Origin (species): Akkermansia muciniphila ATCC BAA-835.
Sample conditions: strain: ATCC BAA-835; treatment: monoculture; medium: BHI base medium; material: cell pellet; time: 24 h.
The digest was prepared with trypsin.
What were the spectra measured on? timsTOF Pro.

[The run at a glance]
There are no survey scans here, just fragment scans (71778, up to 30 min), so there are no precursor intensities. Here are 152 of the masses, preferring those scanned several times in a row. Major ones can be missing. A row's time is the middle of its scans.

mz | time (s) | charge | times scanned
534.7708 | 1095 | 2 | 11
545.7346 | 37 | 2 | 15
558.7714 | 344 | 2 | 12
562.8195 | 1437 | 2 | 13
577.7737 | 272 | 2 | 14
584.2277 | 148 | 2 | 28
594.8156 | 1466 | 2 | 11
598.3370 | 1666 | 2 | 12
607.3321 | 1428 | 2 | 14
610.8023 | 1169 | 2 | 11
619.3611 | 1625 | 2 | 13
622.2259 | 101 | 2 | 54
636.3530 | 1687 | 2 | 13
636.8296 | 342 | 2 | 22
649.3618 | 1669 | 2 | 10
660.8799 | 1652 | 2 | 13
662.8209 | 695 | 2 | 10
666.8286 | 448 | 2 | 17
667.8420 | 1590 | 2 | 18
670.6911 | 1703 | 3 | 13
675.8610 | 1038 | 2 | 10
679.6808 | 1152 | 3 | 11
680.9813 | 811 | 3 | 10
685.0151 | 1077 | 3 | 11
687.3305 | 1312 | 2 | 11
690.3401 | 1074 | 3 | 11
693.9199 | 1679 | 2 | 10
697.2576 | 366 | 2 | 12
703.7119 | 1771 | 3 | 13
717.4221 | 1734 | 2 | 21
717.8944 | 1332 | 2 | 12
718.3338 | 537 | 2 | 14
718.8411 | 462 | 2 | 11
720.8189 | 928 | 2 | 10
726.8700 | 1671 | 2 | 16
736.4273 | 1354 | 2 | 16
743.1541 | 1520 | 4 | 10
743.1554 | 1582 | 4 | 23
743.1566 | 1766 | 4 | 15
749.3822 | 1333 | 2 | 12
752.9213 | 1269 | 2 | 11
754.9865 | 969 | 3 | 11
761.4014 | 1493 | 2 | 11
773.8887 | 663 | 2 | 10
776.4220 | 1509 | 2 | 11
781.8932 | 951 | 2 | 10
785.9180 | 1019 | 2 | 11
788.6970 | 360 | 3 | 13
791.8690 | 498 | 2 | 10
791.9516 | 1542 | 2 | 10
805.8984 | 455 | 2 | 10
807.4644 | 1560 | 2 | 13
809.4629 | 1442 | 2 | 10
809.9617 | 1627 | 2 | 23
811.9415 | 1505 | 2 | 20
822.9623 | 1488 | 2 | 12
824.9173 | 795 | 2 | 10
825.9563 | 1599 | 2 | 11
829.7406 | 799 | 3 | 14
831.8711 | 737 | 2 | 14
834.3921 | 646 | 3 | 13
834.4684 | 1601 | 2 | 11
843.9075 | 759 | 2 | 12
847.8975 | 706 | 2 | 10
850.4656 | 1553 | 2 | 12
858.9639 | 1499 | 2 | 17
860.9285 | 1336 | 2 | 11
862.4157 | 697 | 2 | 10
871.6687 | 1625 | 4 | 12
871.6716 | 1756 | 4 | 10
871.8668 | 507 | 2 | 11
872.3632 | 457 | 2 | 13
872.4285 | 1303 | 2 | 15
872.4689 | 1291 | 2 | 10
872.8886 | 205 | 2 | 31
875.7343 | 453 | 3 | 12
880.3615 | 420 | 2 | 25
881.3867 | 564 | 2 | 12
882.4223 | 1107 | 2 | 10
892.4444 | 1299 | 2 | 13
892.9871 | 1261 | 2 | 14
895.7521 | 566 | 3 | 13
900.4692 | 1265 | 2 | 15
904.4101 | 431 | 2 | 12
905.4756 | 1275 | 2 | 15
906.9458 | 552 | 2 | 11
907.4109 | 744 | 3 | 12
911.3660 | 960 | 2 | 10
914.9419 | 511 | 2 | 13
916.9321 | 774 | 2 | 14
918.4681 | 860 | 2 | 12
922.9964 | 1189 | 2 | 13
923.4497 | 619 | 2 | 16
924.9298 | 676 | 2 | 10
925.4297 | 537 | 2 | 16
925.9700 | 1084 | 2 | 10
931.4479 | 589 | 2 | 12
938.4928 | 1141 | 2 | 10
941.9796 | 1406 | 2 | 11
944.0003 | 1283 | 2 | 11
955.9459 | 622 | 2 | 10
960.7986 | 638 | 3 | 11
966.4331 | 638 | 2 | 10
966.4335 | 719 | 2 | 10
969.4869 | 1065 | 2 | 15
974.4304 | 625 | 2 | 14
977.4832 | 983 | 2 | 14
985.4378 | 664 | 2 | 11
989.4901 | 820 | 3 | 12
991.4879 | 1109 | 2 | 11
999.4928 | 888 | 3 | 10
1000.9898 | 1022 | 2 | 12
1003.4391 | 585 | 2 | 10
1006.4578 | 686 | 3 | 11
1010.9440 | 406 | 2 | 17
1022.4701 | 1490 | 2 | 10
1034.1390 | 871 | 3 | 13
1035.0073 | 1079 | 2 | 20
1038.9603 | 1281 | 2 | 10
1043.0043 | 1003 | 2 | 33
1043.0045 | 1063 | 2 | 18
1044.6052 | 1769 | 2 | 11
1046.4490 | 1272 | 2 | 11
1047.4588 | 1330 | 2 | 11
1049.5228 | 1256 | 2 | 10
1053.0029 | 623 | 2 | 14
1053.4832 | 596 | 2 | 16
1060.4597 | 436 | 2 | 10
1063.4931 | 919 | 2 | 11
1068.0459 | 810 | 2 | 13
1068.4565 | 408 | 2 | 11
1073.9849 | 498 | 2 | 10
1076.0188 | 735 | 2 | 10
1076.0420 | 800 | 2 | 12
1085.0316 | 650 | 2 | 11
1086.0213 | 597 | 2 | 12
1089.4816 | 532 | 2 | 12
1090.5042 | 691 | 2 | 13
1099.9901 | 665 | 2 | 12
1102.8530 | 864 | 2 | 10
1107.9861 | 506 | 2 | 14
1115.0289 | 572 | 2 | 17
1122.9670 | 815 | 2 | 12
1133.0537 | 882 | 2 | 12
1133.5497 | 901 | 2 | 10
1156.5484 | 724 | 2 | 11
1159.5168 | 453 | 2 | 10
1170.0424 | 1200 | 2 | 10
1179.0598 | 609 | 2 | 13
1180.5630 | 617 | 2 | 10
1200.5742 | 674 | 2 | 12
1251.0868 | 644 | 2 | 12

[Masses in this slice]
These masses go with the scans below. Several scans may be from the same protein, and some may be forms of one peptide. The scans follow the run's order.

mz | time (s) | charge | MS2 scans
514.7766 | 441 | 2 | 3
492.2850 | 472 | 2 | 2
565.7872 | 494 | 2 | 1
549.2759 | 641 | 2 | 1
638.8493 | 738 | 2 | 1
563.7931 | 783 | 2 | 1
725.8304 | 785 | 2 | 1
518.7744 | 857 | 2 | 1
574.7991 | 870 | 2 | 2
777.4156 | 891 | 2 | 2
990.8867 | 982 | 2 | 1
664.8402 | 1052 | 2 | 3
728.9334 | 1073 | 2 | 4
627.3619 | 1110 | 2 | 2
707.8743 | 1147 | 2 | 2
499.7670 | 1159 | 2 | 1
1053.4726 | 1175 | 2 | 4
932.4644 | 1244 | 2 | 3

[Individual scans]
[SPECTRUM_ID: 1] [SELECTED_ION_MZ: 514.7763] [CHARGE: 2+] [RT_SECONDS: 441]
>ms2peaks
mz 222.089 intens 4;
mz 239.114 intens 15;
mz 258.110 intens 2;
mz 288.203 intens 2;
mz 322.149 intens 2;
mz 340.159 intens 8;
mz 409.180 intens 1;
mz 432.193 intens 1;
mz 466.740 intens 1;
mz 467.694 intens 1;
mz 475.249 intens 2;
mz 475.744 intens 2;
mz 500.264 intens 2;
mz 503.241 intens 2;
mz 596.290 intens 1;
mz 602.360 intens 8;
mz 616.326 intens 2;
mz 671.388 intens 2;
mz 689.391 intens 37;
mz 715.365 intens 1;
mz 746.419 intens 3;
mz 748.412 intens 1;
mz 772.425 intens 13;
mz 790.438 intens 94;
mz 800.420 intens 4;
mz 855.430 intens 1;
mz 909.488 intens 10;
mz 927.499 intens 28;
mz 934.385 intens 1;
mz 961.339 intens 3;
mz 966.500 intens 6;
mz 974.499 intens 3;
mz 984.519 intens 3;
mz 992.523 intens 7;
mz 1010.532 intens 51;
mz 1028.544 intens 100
Likeliest peptide: THTSSVQIR
Conf.: very strong, 99%
Protein: Phenylalanine--tRNA ligase alpha subunit (pheS, B2UP39)
Fragment annotation: b2 = 239.114 | y2 = 288.203 | b3-H2O = 322.149 | b3 = 340.159 | b4-H2O = 409.180 | y5 = 602.360 | y6-H2O = 671.388 | y6 = 689.391 | y7-H2O = 772.425 | y7 = 790.438 | y8-H2O = 909.488 | y8 = 927.499 | parent = 1028.544

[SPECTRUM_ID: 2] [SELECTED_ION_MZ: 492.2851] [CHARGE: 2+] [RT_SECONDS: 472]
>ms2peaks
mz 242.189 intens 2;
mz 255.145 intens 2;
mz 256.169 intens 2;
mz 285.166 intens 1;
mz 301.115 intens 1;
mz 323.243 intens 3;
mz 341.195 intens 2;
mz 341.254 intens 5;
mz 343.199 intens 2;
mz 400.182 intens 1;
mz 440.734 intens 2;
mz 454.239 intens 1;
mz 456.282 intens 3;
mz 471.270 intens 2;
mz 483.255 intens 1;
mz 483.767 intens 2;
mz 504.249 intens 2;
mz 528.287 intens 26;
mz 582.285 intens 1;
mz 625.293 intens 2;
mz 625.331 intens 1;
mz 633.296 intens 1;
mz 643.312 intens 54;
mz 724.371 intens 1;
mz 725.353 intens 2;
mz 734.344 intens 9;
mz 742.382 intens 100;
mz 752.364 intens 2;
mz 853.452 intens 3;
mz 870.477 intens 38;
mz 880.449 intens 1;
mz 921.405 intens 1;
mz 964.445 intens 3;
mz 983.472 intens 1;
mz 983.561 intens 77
Likeliest peptide: LKVDGQAPR
Conf.: very strong, 99%
Protein: Phenylalanine--tRNA ligase alpha subunit (pheS, B2UP39)
Fragment annotation: b2 = 242.189 | y2-NH3 = 255.145 | int(DGQ) = 301.115 | b3-H2O = 323.243 | b3 = 341.254 | int(KVD) = 343.199 | int(VDGQ) = 400.182 | y4-NH3 = 454.239 | b4 = 456.282 | y4 = 471.270 | parent-NH3^2 = 483.767 | y5 = 528.287 | y6 = 643.312 | y7-H2O = 724.371 | y7-NH3 = 725.353 | y7 = 742.382 | y8-NH3 = 853.452 | y8 = 870.477 | parent = 983.561

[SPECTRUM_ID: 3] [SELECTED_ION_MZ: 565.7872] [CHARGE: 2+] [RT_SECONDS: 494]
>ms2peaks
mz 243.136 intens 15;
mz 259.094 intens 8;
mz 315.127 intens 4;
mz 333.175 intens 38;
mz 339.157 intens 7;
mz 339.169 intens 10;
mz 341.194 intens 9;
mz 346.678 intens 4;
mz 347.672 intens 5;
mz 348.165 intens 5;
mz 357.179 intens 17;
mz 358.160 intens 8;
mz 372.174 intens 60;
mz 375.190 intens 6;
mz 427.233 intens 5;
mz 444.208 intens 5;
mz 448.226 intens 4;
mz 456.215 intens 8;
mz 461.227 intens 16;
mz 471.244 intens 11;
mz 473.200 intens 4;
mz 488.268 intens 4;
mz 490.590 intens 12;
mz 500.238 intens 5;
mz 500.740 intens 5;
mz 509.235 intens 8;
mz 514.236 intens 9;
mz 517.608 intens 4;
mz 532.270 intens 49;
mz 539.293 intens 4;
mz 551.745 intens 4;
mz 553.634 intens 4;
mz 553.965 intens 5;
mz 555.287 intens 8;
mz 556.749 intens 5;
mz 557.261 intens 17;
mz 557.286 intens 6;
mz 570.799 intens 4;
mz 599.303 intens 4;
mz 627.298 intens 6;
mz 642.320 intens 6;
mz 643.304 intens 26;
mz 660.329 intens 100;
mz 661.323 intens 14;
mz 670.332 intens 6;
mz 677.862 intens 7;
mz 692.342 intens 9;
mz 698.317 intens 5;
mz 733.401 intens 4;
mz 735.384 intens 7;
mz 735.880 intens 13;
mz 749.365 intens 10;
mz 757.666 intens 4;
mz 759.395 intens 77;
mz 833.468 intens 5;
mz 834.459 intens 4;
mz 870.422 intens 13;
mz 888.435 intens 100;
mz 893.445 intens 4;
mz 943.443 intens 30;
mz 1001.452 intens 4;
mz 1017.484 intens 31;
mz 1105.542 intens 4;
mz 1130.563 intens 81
Likeliest peptide: LEEVQAQADK
Conf.: very strong, 99%
Protein: Phenylalanine--tRNA ligase alpha subunit (pheS, B2UP39)
Fragment annotation: b2 = 243.136 | int(QAD) = 315.127 | y3 = 333.175 | int(EEV) = 358.160 | b3 = 372.174 | y4-NH3 = 444.208 | y4 = 461.227 | b4 = 471.244 | y9-H2O^2 = 500.238 | y9-NH3^2 = 500.740 | y9^2 = 509.235 | y5 = 532.270 | parent-NH3^2 = 557.261 | b5 = 599.303 | y6-H2O = 642.320 | y6-NH3 = 643.304 | y6 = 660.329 | b6 = 670.332 | y7 = 759.395 | y8-H2O = 870.422 | y8 = 888.435 | y9 = 1017.484 | parent = 1130.563

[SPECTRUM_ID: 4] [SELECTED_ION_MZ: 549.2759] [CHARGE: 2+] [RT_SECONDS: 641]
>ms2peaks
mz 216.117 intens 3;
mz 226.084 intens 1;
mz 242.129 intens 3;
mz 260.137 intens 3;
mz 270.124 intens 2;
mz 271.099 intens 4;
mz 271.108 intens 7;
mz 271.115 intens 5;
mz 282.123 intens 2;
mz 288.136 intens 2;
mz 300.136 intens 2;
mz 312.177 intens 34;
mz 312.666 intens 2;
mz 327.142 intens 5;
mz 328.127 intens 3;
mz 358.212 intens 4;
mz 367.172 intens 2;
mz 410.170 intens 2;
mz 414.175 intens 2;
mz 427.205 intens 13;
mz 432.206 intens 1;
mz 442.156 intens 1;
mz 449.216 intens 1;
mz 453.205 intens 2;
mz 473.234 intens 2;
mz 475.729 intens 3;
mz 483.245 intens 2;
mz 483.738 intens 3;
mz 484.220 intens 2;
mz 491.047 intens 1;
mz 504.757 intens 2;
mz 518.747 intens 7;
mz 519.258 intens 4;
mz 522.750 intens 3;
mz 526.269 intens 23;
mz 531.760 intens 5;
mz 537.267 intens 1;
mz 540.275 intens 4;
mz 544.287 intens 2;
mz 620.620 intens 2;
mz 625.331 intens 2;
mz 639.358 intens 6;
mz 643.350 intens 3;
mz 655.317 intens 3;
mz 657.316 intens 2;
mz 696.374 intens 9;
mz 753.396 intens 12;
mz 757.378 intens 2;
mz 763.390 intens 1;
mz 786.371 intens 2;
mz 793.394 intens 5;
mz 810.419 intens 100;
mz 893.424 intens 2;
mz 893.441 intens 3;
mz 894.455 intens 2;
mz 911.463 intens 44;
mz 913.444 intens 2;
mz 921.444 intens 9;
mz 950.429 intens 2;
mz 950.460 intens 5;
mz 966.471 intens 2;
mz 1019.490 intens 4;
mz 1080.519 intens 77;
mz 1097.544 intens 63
Likeliest peptide: WTGGGIVDHR
Conf.: very strong, 99%
Protein: Lipoate-protein ligase A-like protein (Amuc_1526, B2ULG0)
Fragment annotation: a2 = 260.137 | b2-H2O = 270.124 | b2 = 288.136 | y2 = 312.177 | b3-H2O = 327.142 | y3-NH3 = 410.170 | y3 = 427.205 | y4 = 526.269 | parent-H2O^2 = 540.275 | y5 = 639.358 | y6 = 696.374 | y7 = 753.396 | b8 = 786.371 | y8-NH3 = 793.394 | y8 = 810.419 | y9-H2O = 893.441 | y9-NH3 = 894.455 | y9 = 911.463 | parent = 1097.544

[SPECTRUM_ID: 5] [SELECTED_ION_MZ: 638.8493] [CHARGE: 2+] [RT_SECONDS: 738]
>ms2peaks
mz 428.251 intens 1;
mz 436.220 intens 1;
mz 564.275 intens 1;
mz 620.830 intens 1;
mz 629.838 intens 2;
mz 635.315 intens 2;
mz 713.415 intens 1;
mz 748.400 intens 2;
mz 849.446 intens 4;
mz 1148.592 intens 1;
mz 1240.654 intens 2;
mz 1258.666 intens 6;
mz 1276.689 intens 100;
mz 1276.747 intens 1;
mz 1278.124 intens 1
Likeliest peptide: KGELTLAQTGMK
Conf.: strong, 90%
Protein: Phenylalanine--tRNA ligase alpha subunit (pheS, B2UP39)
Fragment annotation: b4 = 428.251 | y4 = 436.220 | y5 = 564.275 | parent-H2O^2 = 629.838 | y6 = 635.315 | b7 = 713.415 | y7 = 748.400 | y8 = 849.446 | y11 = 1148.592 | parent = 1276.689

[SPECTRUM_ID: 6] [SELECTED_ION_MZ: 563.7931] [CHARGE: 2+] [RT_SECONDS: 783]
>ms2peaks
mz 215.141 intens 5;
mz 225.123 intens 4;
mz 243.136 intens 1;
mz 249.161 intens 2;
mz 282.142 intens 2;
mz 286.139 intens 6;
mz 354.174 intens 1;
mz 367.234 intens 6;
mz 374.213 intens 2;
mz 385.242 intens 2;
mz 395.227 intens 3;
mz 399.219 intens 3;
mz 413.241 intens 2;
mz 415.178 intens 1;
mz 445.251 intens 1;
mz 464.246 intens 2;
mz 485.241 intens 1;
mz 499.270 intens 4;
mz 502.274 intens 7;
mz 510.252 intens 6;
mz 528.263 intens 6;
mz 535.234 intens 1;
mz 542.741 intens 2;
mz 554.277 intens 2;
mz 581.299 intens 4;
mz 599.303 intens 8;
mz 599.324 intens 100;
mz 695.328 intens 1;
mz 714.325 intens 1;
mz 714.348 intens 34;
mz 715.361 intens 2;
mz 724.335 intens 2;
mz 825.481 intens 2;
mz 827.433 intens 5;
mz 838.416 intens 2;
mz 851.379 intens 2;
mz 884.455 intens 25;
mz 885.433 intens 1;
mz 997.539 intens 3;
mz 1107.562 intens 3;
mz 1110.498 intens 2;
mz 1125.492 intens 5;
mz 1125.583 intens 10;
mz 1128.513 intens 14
Likeliest peptide: ELGLDPGAQAR
Conf.: very strong, 99%
Protein: Phenylalanine--tRNA ligase alpha subunit (pheS, B2UP39)
Fragment annotation: a2 = 215.141 | b2-H2O = 225.123 | b2 = 243.136 | b3-H2O = 282.142 | int(GLD) = 286.139 | int(PGAQ) = 354.174 | y3 = 374.213 | a4 = 385.242 | b4-H2O = 395.227 | int(LGLD) = 399.219 | b4 = 413.241 | y4 = 445.251 | y5-NH3 = 485.241 | y10^2 = 499.270 | y5 = 502.274 | b5-H2O = 510.252 | b5 = 528.263 | y6 = 599.324 | y7 = 714.348 | y8 = 827.433 | y9 = 884.455 | y10 = 997.539

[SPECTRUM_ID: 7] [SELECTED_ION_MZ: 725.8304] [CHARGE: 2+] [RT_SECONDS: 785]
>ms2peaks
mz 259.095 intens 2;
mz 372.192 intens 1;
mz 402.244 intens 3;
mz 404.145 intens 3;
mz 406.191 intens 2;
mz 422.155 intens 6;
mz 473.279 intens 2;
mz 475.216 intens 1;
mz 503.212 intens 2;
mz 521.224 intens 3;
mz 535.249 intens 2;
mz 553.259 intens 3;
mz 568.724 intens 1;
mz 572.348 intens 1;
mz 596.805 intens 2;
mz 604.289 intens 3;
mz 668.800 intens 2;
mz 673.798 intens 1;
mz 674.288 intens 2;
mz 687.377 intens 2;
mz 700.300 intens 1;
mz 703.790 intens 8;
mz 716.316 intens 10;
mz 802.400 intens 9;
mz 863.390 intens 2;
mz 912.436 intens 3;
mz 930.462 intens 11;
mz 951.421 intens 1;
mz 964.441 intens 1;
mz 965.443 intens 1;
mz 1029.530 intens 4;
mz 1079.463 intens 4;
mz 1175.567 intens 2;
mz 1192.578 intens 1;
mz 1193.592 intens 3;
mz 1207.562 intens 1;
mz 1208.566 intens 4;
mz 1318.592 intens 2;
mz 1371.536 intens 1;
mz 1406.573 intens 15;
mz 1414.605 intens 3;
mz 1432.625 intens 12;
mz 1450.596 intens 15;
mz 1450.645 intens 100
Likeliest peptide: NEKDTFYFDSGK
Conf.: strong, 90%
Protein: Phenylalanine--tRNA ligase alpha subunit (pheS, B2UP39)
Fragment annotation: b3 = 372.192 | y4 = 406.191 | y5-H2O = 535.249 | y5 = 553.259 | y10^2 = 604.289 | y11^2 = 668.800 | y6 = 716.316 | y7 = 863.390 | y8 = 964.441 | y8 iso1 = 965.443 | y9 = 1079.463 | y10 = 1207.562 | y11-H2O = 1318.592 | parent = 1450.645

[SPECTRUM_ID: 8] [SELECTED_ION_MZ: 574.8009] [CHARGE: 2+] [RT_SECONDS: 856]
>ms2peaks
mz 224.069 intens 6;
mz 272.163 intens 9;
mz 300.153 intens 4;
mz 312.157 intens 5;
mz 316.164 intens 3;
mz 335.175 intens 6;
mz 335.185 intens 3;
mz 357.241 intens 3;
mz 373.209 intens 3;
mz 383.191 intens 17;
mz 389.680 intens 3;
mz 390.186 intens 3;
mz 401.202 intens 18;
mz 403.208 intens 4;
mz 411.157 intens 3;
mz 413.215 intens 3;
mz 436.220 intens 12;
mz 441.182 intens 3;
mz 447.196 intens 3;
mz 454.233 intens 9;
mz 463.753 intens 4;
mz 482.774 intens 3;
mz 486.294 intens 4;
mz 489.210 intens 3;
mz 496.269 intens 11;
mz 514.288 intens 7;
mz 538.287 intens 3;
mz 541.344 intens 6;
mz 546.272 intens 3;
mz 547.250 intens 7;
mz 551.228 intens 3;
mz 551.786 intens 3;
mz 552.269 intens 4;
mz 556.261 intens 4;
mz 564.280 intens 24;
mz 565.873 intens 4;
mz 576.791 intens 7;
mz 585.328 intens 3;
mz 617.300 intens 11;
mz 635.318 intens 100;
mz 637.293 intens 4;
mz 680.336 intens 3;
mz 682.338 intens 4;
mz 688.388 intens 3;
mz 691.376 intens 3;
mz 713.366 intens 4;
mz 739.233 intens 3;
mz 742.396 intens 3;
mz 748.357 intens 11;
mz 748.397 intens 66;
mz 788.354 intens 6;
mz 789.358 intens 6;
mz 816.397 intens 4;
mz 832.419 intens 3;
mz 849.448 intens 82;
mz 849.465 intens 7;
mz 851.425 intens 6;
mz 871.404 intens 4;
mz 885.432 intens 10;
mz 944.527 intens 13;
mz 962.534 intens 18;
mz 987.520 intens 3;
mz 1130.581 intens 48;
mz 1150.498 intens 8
Compared with scan 5, this peptide measures about 128.10 Da lighter. Shared peaks include scan 5's y4, y5, y6, y7 and y8. Moved by the same mass: scan 5's b4 to 300.153 (b3 here), b7 to 585.328 (b6 here).
Likeliest peptide: GELTLAQTGMK
Conf.: very strong, 99%
Protein: Phenylalanine--tRNA ligase alpha subunit (pheS, B2UP39)
Fragment annotation: a3 = 272.163 | b3 = 300.153 | y3 = 335.175 | a4 = 373.209 | b4-H2O = 383.191 | b4 = 401.202 | y4 = 436.220 | a5 = 486.294 | b5-H2O = 496.269 | b5 = 514.288 | y5-H2O = 546.272 | y5-NH3 = 547.250 | y5 = 564.280 | b6 = 585.328 | y6-H2O = 617.300 | y6 = 635.318 | y7 = 748.397 | y8-NH3 = 832.419 | y8 = 849.448 | y9-H2O = 944.527 | y9 = 962.534

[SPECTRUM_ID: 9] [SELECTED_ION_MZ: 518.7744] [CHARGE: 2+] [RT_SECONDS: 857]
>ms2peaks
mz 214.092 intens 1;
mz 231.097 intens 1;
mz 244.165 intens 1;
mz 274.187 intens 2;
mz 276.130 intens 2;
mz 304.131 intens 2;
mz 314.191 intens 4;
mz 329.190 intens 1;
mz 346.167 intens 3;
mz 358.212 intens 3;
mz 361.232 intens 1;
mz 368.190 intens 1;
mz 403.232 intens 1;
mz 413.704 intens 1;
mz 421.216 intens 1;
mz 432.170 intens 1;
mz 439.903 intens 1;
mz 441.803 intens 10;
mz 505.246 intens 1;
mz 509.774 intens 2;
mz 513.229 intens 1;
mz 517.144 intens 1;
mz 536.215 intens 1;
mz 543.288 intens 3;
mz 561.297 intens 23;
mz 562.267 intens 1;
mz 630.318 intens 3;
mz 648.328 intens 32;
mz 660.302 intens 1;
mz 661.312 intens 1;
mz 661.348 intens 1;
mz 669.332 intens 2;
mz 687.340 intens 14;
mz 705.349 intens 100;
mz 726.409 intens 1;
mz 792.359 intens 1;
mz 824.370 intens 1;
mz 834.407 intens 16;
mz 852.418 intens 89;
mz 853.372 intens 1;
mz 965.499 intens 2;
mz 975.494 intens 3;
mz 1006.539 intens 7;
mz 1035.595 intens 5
Likeliest peptide: ALFGSGTEVR
Conf.: very strong, 99%
Protein: Phenylalanine--tRNA ligase alpha subunit (pheS, B2UP39)
Fragment annotation: int(TE) = 231.097 | y2 = 274.187 | y3 = 403.232 | y5-H2O = 543.288 | y5 = 561.297 | y6-H2O = 630.318 | y6 = 648.328 | y7-H2O = 687.340 | y7 = 705.349 | y8-H2O = 834.407 | y8 = 852.418 | y9 = 965.499

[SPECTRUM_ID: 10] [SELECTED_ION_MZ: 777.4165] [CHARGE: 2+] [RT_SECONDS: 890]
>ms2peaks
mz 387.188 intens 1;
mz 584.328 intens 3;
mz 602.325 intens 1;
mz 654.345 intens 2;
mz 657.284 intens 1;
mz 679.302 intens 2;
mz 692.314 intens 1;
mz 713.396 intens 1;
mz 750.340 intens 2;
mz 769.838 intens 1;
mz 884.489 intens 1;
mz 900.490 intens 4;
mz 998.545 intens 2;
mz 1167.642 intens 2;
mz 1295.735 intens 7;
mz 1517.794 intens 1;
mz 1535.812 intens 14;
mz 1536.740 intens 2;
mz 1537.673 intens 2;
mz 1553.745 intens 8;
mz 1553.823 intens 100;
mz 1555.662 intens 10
Likeliest peptide: EEKPAVGQLLNEAR
Conf.: strong, 90%
Protein: Phenylalanine--tRNA ligase alpha subunit (pheS, B2UP39)
Fragment annotation: b3 = 387.188 | y11^2 = 584.328 | y5 = 602.325 | b6 = 654.345 | y8 = 900.490 | y11 = 1167.642 | y12 = 1295.735 | parent = 1553.823

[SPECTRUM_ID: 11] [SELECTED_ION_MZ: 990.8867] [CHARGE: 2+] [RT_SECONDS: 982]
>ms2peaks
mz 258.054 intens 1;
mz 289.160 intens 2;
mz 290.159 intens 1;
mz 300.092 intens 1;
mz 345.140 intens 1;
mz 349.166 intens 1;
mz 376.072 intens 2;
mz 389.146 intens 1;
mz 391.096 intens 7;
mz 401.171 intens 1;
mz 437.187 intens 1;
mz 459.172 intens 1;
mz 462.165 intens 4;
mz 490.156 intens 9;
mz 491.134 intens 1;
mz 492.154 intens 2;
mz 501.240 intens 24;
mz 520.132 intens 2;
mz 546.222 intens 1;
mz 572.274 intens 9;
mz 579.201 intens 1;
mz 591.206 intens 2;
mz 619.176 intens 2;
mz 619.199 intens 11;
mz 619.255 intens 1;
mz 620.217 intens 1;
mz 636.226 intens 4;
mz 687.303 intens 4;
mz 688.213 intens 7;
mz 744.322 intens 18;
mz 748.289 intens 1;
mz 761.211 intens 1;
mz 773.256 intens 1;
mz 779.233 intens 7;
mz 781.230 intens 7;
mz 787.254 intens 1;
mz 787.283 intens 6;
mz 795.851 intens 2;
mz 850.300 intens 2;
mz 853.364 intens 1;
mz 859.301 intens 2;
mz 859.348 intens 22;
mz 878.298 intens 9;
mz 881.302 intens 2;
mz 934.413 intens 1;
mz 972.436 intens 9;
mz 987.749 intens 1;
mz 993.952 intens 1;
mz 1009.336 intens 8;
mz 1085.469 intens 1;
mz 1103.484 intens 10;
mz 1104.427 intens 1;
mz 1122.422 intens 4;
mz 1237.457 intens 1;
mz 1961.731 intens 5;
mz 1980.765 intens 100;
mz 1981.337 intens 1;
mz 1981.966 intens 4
Likeliest peptide: DC[Carbamidomethyl]DVEC[Carbamidomethyl]VMLDGDAPDGGR
Conf.: very strong, 99%
Protein: Lipoate-protein ligase A-like protein (Amuc_1526, B2ULG0)
Fragment annotation: b2-H2O = 258.054 | y3 = 289.160 | int(VEC[Carbamidomethyl]) = 389.146 | b3 = 391.096 | a4 = 462.165 | b4 = 490.156 | y5 = 501.240 | y6 = 572.274 | a5 = 591.206 | b5 = 619.199 | y7 = 687.303 | y8 = 744.322 | b6-H2O = 761.211 | b6 = 779.233 | y15^2 = 795.851 | a7 = 850.300 | y16^2 = 853.364 | y9 = 859.348 | b7 = 878.298 | y10 = 972.436 | b8 = 1009.336 | y11-H2O = 1085.469 | y11 = 1103.484 | b9-H2O = 1104.427 | b9 = 1122.422 | b10 = 1237.457 | parent = 1980.765

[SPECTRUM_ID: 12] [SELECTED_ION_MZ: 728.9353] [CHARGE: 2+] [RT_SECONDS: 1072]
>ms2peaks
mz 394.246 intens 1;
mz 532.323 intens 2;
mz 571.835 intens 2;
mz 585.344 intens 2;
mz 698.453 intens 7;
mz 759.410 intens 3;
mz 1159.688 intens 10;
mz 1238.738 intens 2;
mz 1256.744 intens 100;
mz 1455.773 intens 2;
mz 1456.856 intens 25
Likeliest peptide: SLPPGGLHPLTIVR
Conf.: weak, 60%
Protein: Phenylalanine--tRNA ligase alpha subunit (pheS, B2UP39), if the peptide is right
Fragment annotation: y11-NH3^2 = 571.835 | y6 = 698.453 | b8 = 759.410 | y11 = 1159.688 | y12-H2O = 1238.738 | y12 = 1256.744 | parent = 1456.856

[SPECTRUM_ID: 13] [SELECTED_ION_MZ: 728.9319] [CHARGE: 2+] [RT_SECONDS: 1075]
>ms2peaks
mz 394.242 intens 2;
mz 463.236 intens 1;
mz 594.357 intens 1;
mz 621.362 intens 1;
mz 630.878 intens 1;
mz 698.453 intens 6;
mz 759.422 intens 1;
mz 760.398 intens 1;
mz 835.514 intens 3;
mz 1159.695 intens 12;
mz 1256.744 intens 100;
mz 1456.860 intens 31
Likeliest peptide: SLPPGGLHPLTIVR
Conf.: strong, 90%
Protein: Phenylalanine--tRNA ligase alpha subunit (pheS, B2UP39)
Fragment annotation: y6 = 698.453 | b8 = 759.422 | y7 = 835.514 | y11 = 1159.695 | y12 = 1256.744 | parent = 1456.860

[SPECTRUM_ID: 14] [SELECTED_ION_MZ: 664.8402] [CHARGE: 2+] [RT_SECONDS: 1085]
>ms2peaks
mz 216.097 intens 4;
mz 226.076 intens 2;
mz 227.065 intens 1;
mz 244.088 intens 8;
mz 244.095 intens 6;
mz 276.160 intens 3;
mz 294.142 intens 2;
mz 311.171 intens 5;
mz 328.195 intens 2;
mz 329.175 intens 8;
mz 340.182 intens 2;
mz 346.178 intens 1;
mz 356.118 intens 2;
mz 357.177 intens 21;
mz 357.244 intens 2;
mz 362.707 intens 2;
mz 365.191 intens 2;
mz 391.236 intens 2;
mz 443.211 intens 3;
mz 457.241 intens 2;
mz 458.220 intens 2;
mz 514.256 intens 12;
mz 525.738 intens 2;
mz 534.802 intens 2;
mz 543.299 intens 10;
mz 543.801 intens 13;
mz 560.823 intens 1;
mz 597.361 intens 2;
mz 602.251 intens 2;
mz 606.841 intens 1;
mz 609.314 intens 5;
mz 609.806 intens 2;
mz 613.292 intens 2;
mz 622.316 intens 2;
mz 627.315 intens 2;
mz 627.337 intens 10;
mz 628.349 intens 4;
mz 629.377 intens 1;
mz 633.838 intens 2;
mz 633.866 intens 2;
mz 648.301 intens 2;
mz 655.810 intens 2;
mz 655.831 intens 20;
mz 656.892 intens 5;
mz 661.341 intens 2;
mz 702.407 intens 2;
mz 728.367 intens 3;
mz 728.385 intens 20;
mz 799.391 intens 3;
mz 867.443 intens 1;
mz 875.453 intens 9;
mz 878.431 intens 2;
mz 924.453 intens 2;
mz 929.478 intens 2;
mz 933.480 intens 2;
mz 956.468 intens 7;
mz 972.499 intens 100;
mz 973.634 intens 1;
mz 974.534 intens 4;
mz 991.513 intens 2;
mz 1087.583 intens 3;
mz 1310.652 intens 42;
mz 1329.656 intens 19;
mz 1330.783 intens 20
Likeliest peptide: QDIPFTLAMHR
Conf.: very strong, 99%
Protein: Lipoate-protein ligase A-like protein (Amuc_1526, B2ULG0)
Fragment annotation: a2 = 216.097 | b2-NH3 = 227.065 | b2 = 244.095 | a3 = 329.175 | int(PFT) = 346.178 | b3 = 357.177 | y3 = 443.211 | y4 = 514.256 | y9^2 = 543.299 | y9^2 iso1 = 543.801 | y5 = 627.337 | parent-H2O^2 = 655.831 | int(PFTLAM) = 661.341 | y6 = 728.385 | y7 = 875.453 | y8 = 972.499

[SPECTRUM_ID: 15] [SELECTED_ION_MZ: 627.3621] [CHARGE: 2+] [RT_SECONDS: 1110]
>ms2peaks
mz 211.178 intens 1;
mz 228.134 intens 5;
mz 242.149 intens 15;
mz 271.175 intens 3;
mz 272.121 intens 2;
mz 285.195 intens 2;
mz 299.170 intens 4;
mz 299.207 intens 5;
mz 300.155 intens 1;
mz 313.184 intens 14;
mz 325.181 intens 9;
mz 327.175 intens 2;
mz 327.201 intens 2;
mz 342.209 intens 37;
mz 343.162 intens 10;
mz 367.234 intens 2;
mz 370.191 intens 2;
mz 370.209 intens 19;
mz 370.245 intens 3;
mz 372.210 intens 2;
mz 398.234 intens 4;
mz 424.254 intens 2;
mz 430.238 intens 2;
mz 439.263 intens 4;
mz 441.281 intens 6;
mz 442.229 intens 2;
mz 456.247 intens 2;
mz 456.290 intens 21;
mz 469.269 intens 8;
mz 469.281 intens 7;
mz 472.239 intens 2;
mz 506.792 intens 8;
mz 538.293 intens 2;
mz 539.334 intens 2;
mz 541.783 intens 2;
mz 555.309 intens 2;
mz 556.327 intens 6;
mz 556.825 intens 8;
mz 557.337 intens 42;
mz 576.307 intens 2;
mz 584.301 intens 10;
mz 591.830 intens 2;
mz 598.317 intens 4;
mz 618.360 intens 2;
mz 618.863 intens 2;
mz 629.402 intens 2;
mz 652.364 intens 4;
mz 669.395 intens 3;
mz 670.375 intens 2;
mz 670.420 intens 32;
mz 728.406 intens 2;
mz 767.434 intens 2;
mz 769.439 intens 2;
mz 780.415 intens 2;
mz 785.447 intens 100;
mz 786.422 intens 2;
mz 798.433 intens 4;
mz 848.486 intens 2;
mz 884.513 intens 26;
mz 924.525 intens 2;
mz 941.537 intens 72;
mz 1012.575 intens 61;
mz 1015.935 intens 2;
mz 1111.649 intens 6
Likeliest peptide: AAVAGVDLTLPAR
Conf.: very strong, 99%
Protein: Phenylalanine--tRNA ligase alpha subunit (pheS, B2UP39)
Fragment annotation: int(VAG) = 228.134 | b3 = 242.149 | int(GVD) = 272.121 | int(AVAG) = 299.170 | b4 = 313.184 | y6-NH3^2 = 327.201 | int(AGVD) = 343.162 | b5 = 370.209 | y4-NH3 = 439.263 | a6 = 441.281 | y4 = 456.290 | b6 = 469.281 | y10^2 = 506.792 | y5-H2O = 539.334 | y11^2 = 556.327 | y5 = 557.337 | b7 = 584.301 | parent-H2O^2 = 618.360 | y6 = 670.420 | y7-H2O = 767.434 | b9-H2O = 780.415 | y7 = 785.447 | b9 = 798.433 | y8 = 884.513 | y9 = 941.537 | y10 = 1012.575 | y11 = 1111.649

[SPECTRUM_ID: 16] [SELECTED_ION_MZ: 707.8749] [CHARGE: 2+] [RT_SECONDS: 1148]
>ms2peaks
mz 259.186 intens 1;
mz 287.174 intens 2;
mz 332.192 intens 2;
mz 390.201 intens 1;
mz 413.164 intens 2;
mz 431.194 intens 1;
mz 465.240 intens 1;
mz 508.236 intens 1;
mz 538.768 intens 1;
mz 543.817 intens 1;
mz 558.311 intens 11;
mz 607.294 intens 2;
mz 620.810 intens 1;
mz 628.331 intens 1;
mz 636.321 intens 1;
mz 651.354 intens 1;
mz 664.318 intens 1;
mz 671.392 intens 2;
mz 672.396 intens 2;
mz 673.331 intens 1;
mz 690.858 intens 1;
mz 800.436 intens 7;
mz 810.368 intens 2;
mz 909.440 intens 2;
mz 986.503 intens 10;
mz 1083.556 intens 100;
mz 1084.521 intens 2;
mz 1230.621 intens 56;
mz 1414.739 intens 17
Likeliest peptide: AIFPGEELHFVR
Conf.: very strong, 99%
Protein: Lipoate-protein ligase A-like protein (Amuc_1526, B2ULG0)
Fragment annotation: b3 = 332.192 | int(PGEE) = 413.164 | y7^2 = 465.240 | y4 = 558.311 | y10-NH3^2 = 607.294 | b11^2 = 620.810 | y5 = 671.392 | y6 = 800.436 | y8 = 986.503 | y9 = 1083.556 | y10 = 1230.621 | parent = 1414.739

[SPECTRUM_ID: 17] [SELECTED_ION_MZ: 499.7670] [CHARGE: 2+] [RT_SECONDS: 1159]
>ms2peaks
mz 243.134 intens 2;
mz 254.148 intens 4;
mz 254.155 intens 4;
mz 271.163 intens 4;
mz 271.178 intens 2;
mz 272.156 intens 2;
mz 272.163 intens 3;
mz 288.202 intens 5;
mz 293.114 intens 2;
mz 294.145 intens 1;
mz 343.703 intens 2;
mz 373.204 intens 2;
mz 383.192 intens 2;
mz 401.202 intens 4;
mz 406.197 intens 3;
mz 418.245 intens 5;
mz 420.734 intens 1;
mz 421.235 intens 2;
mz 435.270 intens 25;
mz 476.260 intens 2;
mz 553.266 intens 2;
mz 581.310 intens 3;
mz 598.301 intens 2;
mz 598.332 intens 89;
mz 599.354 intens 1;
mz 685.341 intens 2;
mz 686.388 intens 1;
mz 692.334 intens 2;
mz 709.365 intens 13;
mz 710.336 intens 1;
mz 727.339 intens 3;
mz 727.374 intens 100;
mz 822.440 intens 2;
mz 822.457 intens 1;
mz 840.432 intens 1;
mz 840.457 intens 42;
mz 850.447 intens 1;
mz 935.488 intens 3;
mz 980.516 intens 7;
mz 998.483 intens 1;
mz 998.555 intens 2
Likeliest peptide: GTLEYFLR
Conf.: very strong, 99%
Protein: Phenylalanine--tRNA ligase alpha subunit (pheS, B2UP39)
Fragment annotation: int(LE) = 243.134 | b3-H2O = 254.148 | y2-NH3 = 271.178 | b3 = 272.163 | y2 = 288.202 | int(EY) = 293.114 | a4 = 373.204 | b4-H2O = 383.192 | b4 = 401.202 | int(LEY) = 406.197 | y3-NH3 = 418.245 | y6^2 = 420.734 | y3 = 435.270 | int(LEYF) = 553.266 | y4-NH3 = 581.310 | y4 = 598.332 | y5-H2O = 709.365 | y5 = 727.374 | y6 = 840.457

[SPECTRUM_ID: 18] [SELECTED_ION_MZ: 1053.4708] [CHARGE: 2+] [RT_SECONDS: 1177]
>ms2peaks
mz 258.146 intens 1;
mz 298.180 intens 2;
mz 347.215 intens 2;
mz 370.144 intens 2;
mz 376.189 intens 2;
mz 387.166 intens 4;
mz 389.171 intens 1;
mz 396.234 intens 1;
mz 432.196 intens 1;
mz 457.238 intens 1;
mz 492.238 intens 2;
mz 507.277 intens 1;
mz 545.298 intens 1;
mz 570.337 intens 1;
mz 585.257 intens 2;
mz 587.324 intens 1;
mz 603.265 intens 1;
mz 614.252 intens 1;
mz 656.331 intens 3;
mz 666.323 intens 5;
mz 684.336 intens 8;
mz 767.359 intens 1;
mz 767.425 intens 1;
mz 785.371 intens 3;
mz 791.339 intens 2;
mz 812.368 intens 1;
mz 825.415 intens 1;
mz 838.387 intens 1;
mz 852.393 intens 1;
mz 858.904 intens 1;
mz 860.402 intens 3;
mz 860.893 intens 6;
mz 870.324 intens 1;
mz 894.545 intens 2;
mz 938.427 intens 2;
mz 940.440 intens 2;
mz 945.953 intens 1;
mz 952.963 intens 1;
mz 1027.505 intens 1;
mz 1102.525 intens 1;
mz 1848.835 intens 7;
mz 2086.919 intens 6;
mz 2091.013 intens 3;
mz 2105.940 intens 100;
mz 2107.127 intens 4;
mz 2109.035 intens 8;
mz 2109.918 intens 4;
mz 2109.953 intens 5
Likeliest peptide: WAEPTVTYGYFDEEATAR
Conf.: strong, 90%
Protein: Lipoate-protein ligase A-like protein (Amuc_1526, B2ULG0)
Fragment annotation: b3 = 387.166 | b5 = 585.257 | b6-H2O = 666.323 | b6 = 684.336 | b7-H2O = 767.359 | b7 = 785.371 | y7 = 791.339 | y15^2 = 860.402 | y8 = 938.427 | y16 = 1848.835 | parent = 2105.940

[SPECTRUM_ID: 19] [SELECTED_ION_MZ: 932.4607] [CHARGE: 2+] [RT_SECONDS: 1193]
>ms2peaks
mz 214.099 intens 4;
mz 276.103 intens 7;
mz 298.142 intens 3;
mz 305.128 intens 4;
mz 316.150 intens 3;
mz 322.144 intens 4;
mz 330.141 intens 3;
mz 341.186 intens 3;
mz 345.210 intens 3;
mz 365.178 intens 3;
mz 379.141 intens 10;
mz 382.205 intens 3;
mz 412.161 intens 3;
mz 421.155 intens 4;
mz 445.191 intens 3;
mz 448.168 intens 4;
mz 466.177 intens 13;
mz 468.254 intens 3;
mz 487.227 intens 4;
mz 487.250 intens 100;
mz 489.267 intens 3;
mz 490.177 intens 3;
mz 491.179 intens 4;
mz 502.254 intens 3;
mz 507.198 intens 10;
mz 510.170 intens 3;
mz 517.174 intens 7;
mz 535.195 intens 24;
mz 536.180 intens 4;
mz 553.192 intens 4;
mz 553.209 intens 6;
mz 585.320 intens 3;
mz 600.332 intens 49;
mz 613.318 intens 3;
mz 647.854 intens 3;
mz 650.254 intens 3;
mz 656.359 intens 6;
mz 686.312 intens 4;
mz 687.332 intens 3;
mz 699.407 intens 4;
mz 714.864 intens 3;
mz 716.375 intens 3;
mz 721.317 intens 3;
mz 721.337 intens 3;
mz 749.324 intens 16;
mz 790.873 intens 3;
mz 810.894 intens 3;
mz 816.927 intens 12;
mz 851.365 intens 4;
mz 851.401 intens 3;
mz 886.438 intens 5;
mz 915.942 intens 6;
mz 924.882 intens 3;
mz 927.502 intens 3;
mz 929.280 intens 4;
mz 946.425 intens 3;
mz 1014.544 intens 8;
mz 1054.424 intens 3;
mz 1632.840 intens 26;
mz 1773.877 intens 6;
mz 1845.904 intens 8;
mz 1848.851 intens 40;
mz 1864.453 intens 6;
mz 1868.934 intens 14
Likeliest peptide: AC[Carbamidomethyl]FSSPVTSDLVLPGGEK
Conf.: very strong, 99%
Protein: Lipoate-protein ligase A-like protein (Amuc_1526, B2ULG0)
Fragment annotation: y3-NH3 = 316.150 | b3 = 379.141 | b4-H2O = 448.168 | b4 = 466.177 | y5 = 487.250 | b5-H2O = 535.195 | b5 = 553.209 | y6 = 600.332 | int(PVTSDL) = 613.318 | y13-NH3^2 = 647.854 | b6 = 650.254 | y13^2 = 656.359 | y7 = 699.407 | b7 = 749.324 | y16^2 = 816.927 | y9 = 927.502 | y10 = 1014.544 | y16 = 1632.840

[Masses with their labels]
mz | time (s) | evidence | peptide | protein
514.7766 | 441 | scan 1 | THTSSVQIR | pheS
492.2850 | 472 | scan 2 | LKVDGQAPR | pheS
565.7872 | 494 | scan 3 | LEEVQAQADK | pheS
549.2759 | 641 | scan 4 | WTGGGIVDHR | Lipoate-protein ligase A-like protein (B2ULG0)
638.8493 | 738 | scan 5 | KGELTLAQTGMK | pheS
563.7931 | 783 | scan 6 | ELGLDPGAQAR | pheS
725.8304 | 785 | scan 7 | NEKDTFYFDSGK | pheS
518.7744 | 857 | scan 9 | ALFGSGTEVR | pheS
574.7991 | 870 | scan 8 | GELTLAQTGMK | pheS
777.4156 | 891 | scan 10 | EEKPAVGQLLNEAR | pheS
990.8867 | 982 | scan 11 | DC[Carbamidomethyl]DVEC[Carbamidomethyl]VMLDGDAPDGGR | Lipoate-protein ligase A-like protein (B2ULG0)
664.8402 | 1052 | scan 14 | QDIPFTLAMHR | Lipoate-protein ligase A-like protein (B2ULG0)
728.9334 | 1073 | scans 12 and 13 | SLPPGGLHPLTIVR | pheS
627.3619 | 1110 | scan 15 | AAVAGVDLTLPAR | pheS
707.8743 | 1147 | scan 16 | AIFPGEELHFVR | Lipoate-protein ligase A-like protein (B2ULG0)
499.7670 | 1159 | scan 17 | GTLEYFLR | pheS
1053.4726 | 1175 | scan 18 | WAEPTVTYGYFDEEATAR | Lipoate-protein ligase A-like protein (B2ULG0)
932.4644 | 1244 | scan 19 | AC[Carbamidomethyl]FSSPVTSDLVLPGGEK | Lipoate-protein ligase A-like protein (B2ULG0)

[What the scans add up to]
- Scans 1, 2, 3, 5, 6, 7, 8, 9, 10, 13, 15 and 17: 12 peptides of Phenylalanine--tRNA ligase alpha subunit (pheS, B2UP39). These scans cover residues 36-47, 52-65, 76-112, 152-163, 167-175, 225-242, 261-269 and 290-300 of its 341 residues. Scan 12 may belong here too.
- Scans 4, 11, 14, 16, 18 and 19: 6 peptides of Lipoate-protein ligase A-like protein (Amuc_1526, B2ULG0). These scans cover residues 52-81, 83-103 and 129-164 of its 246 residues.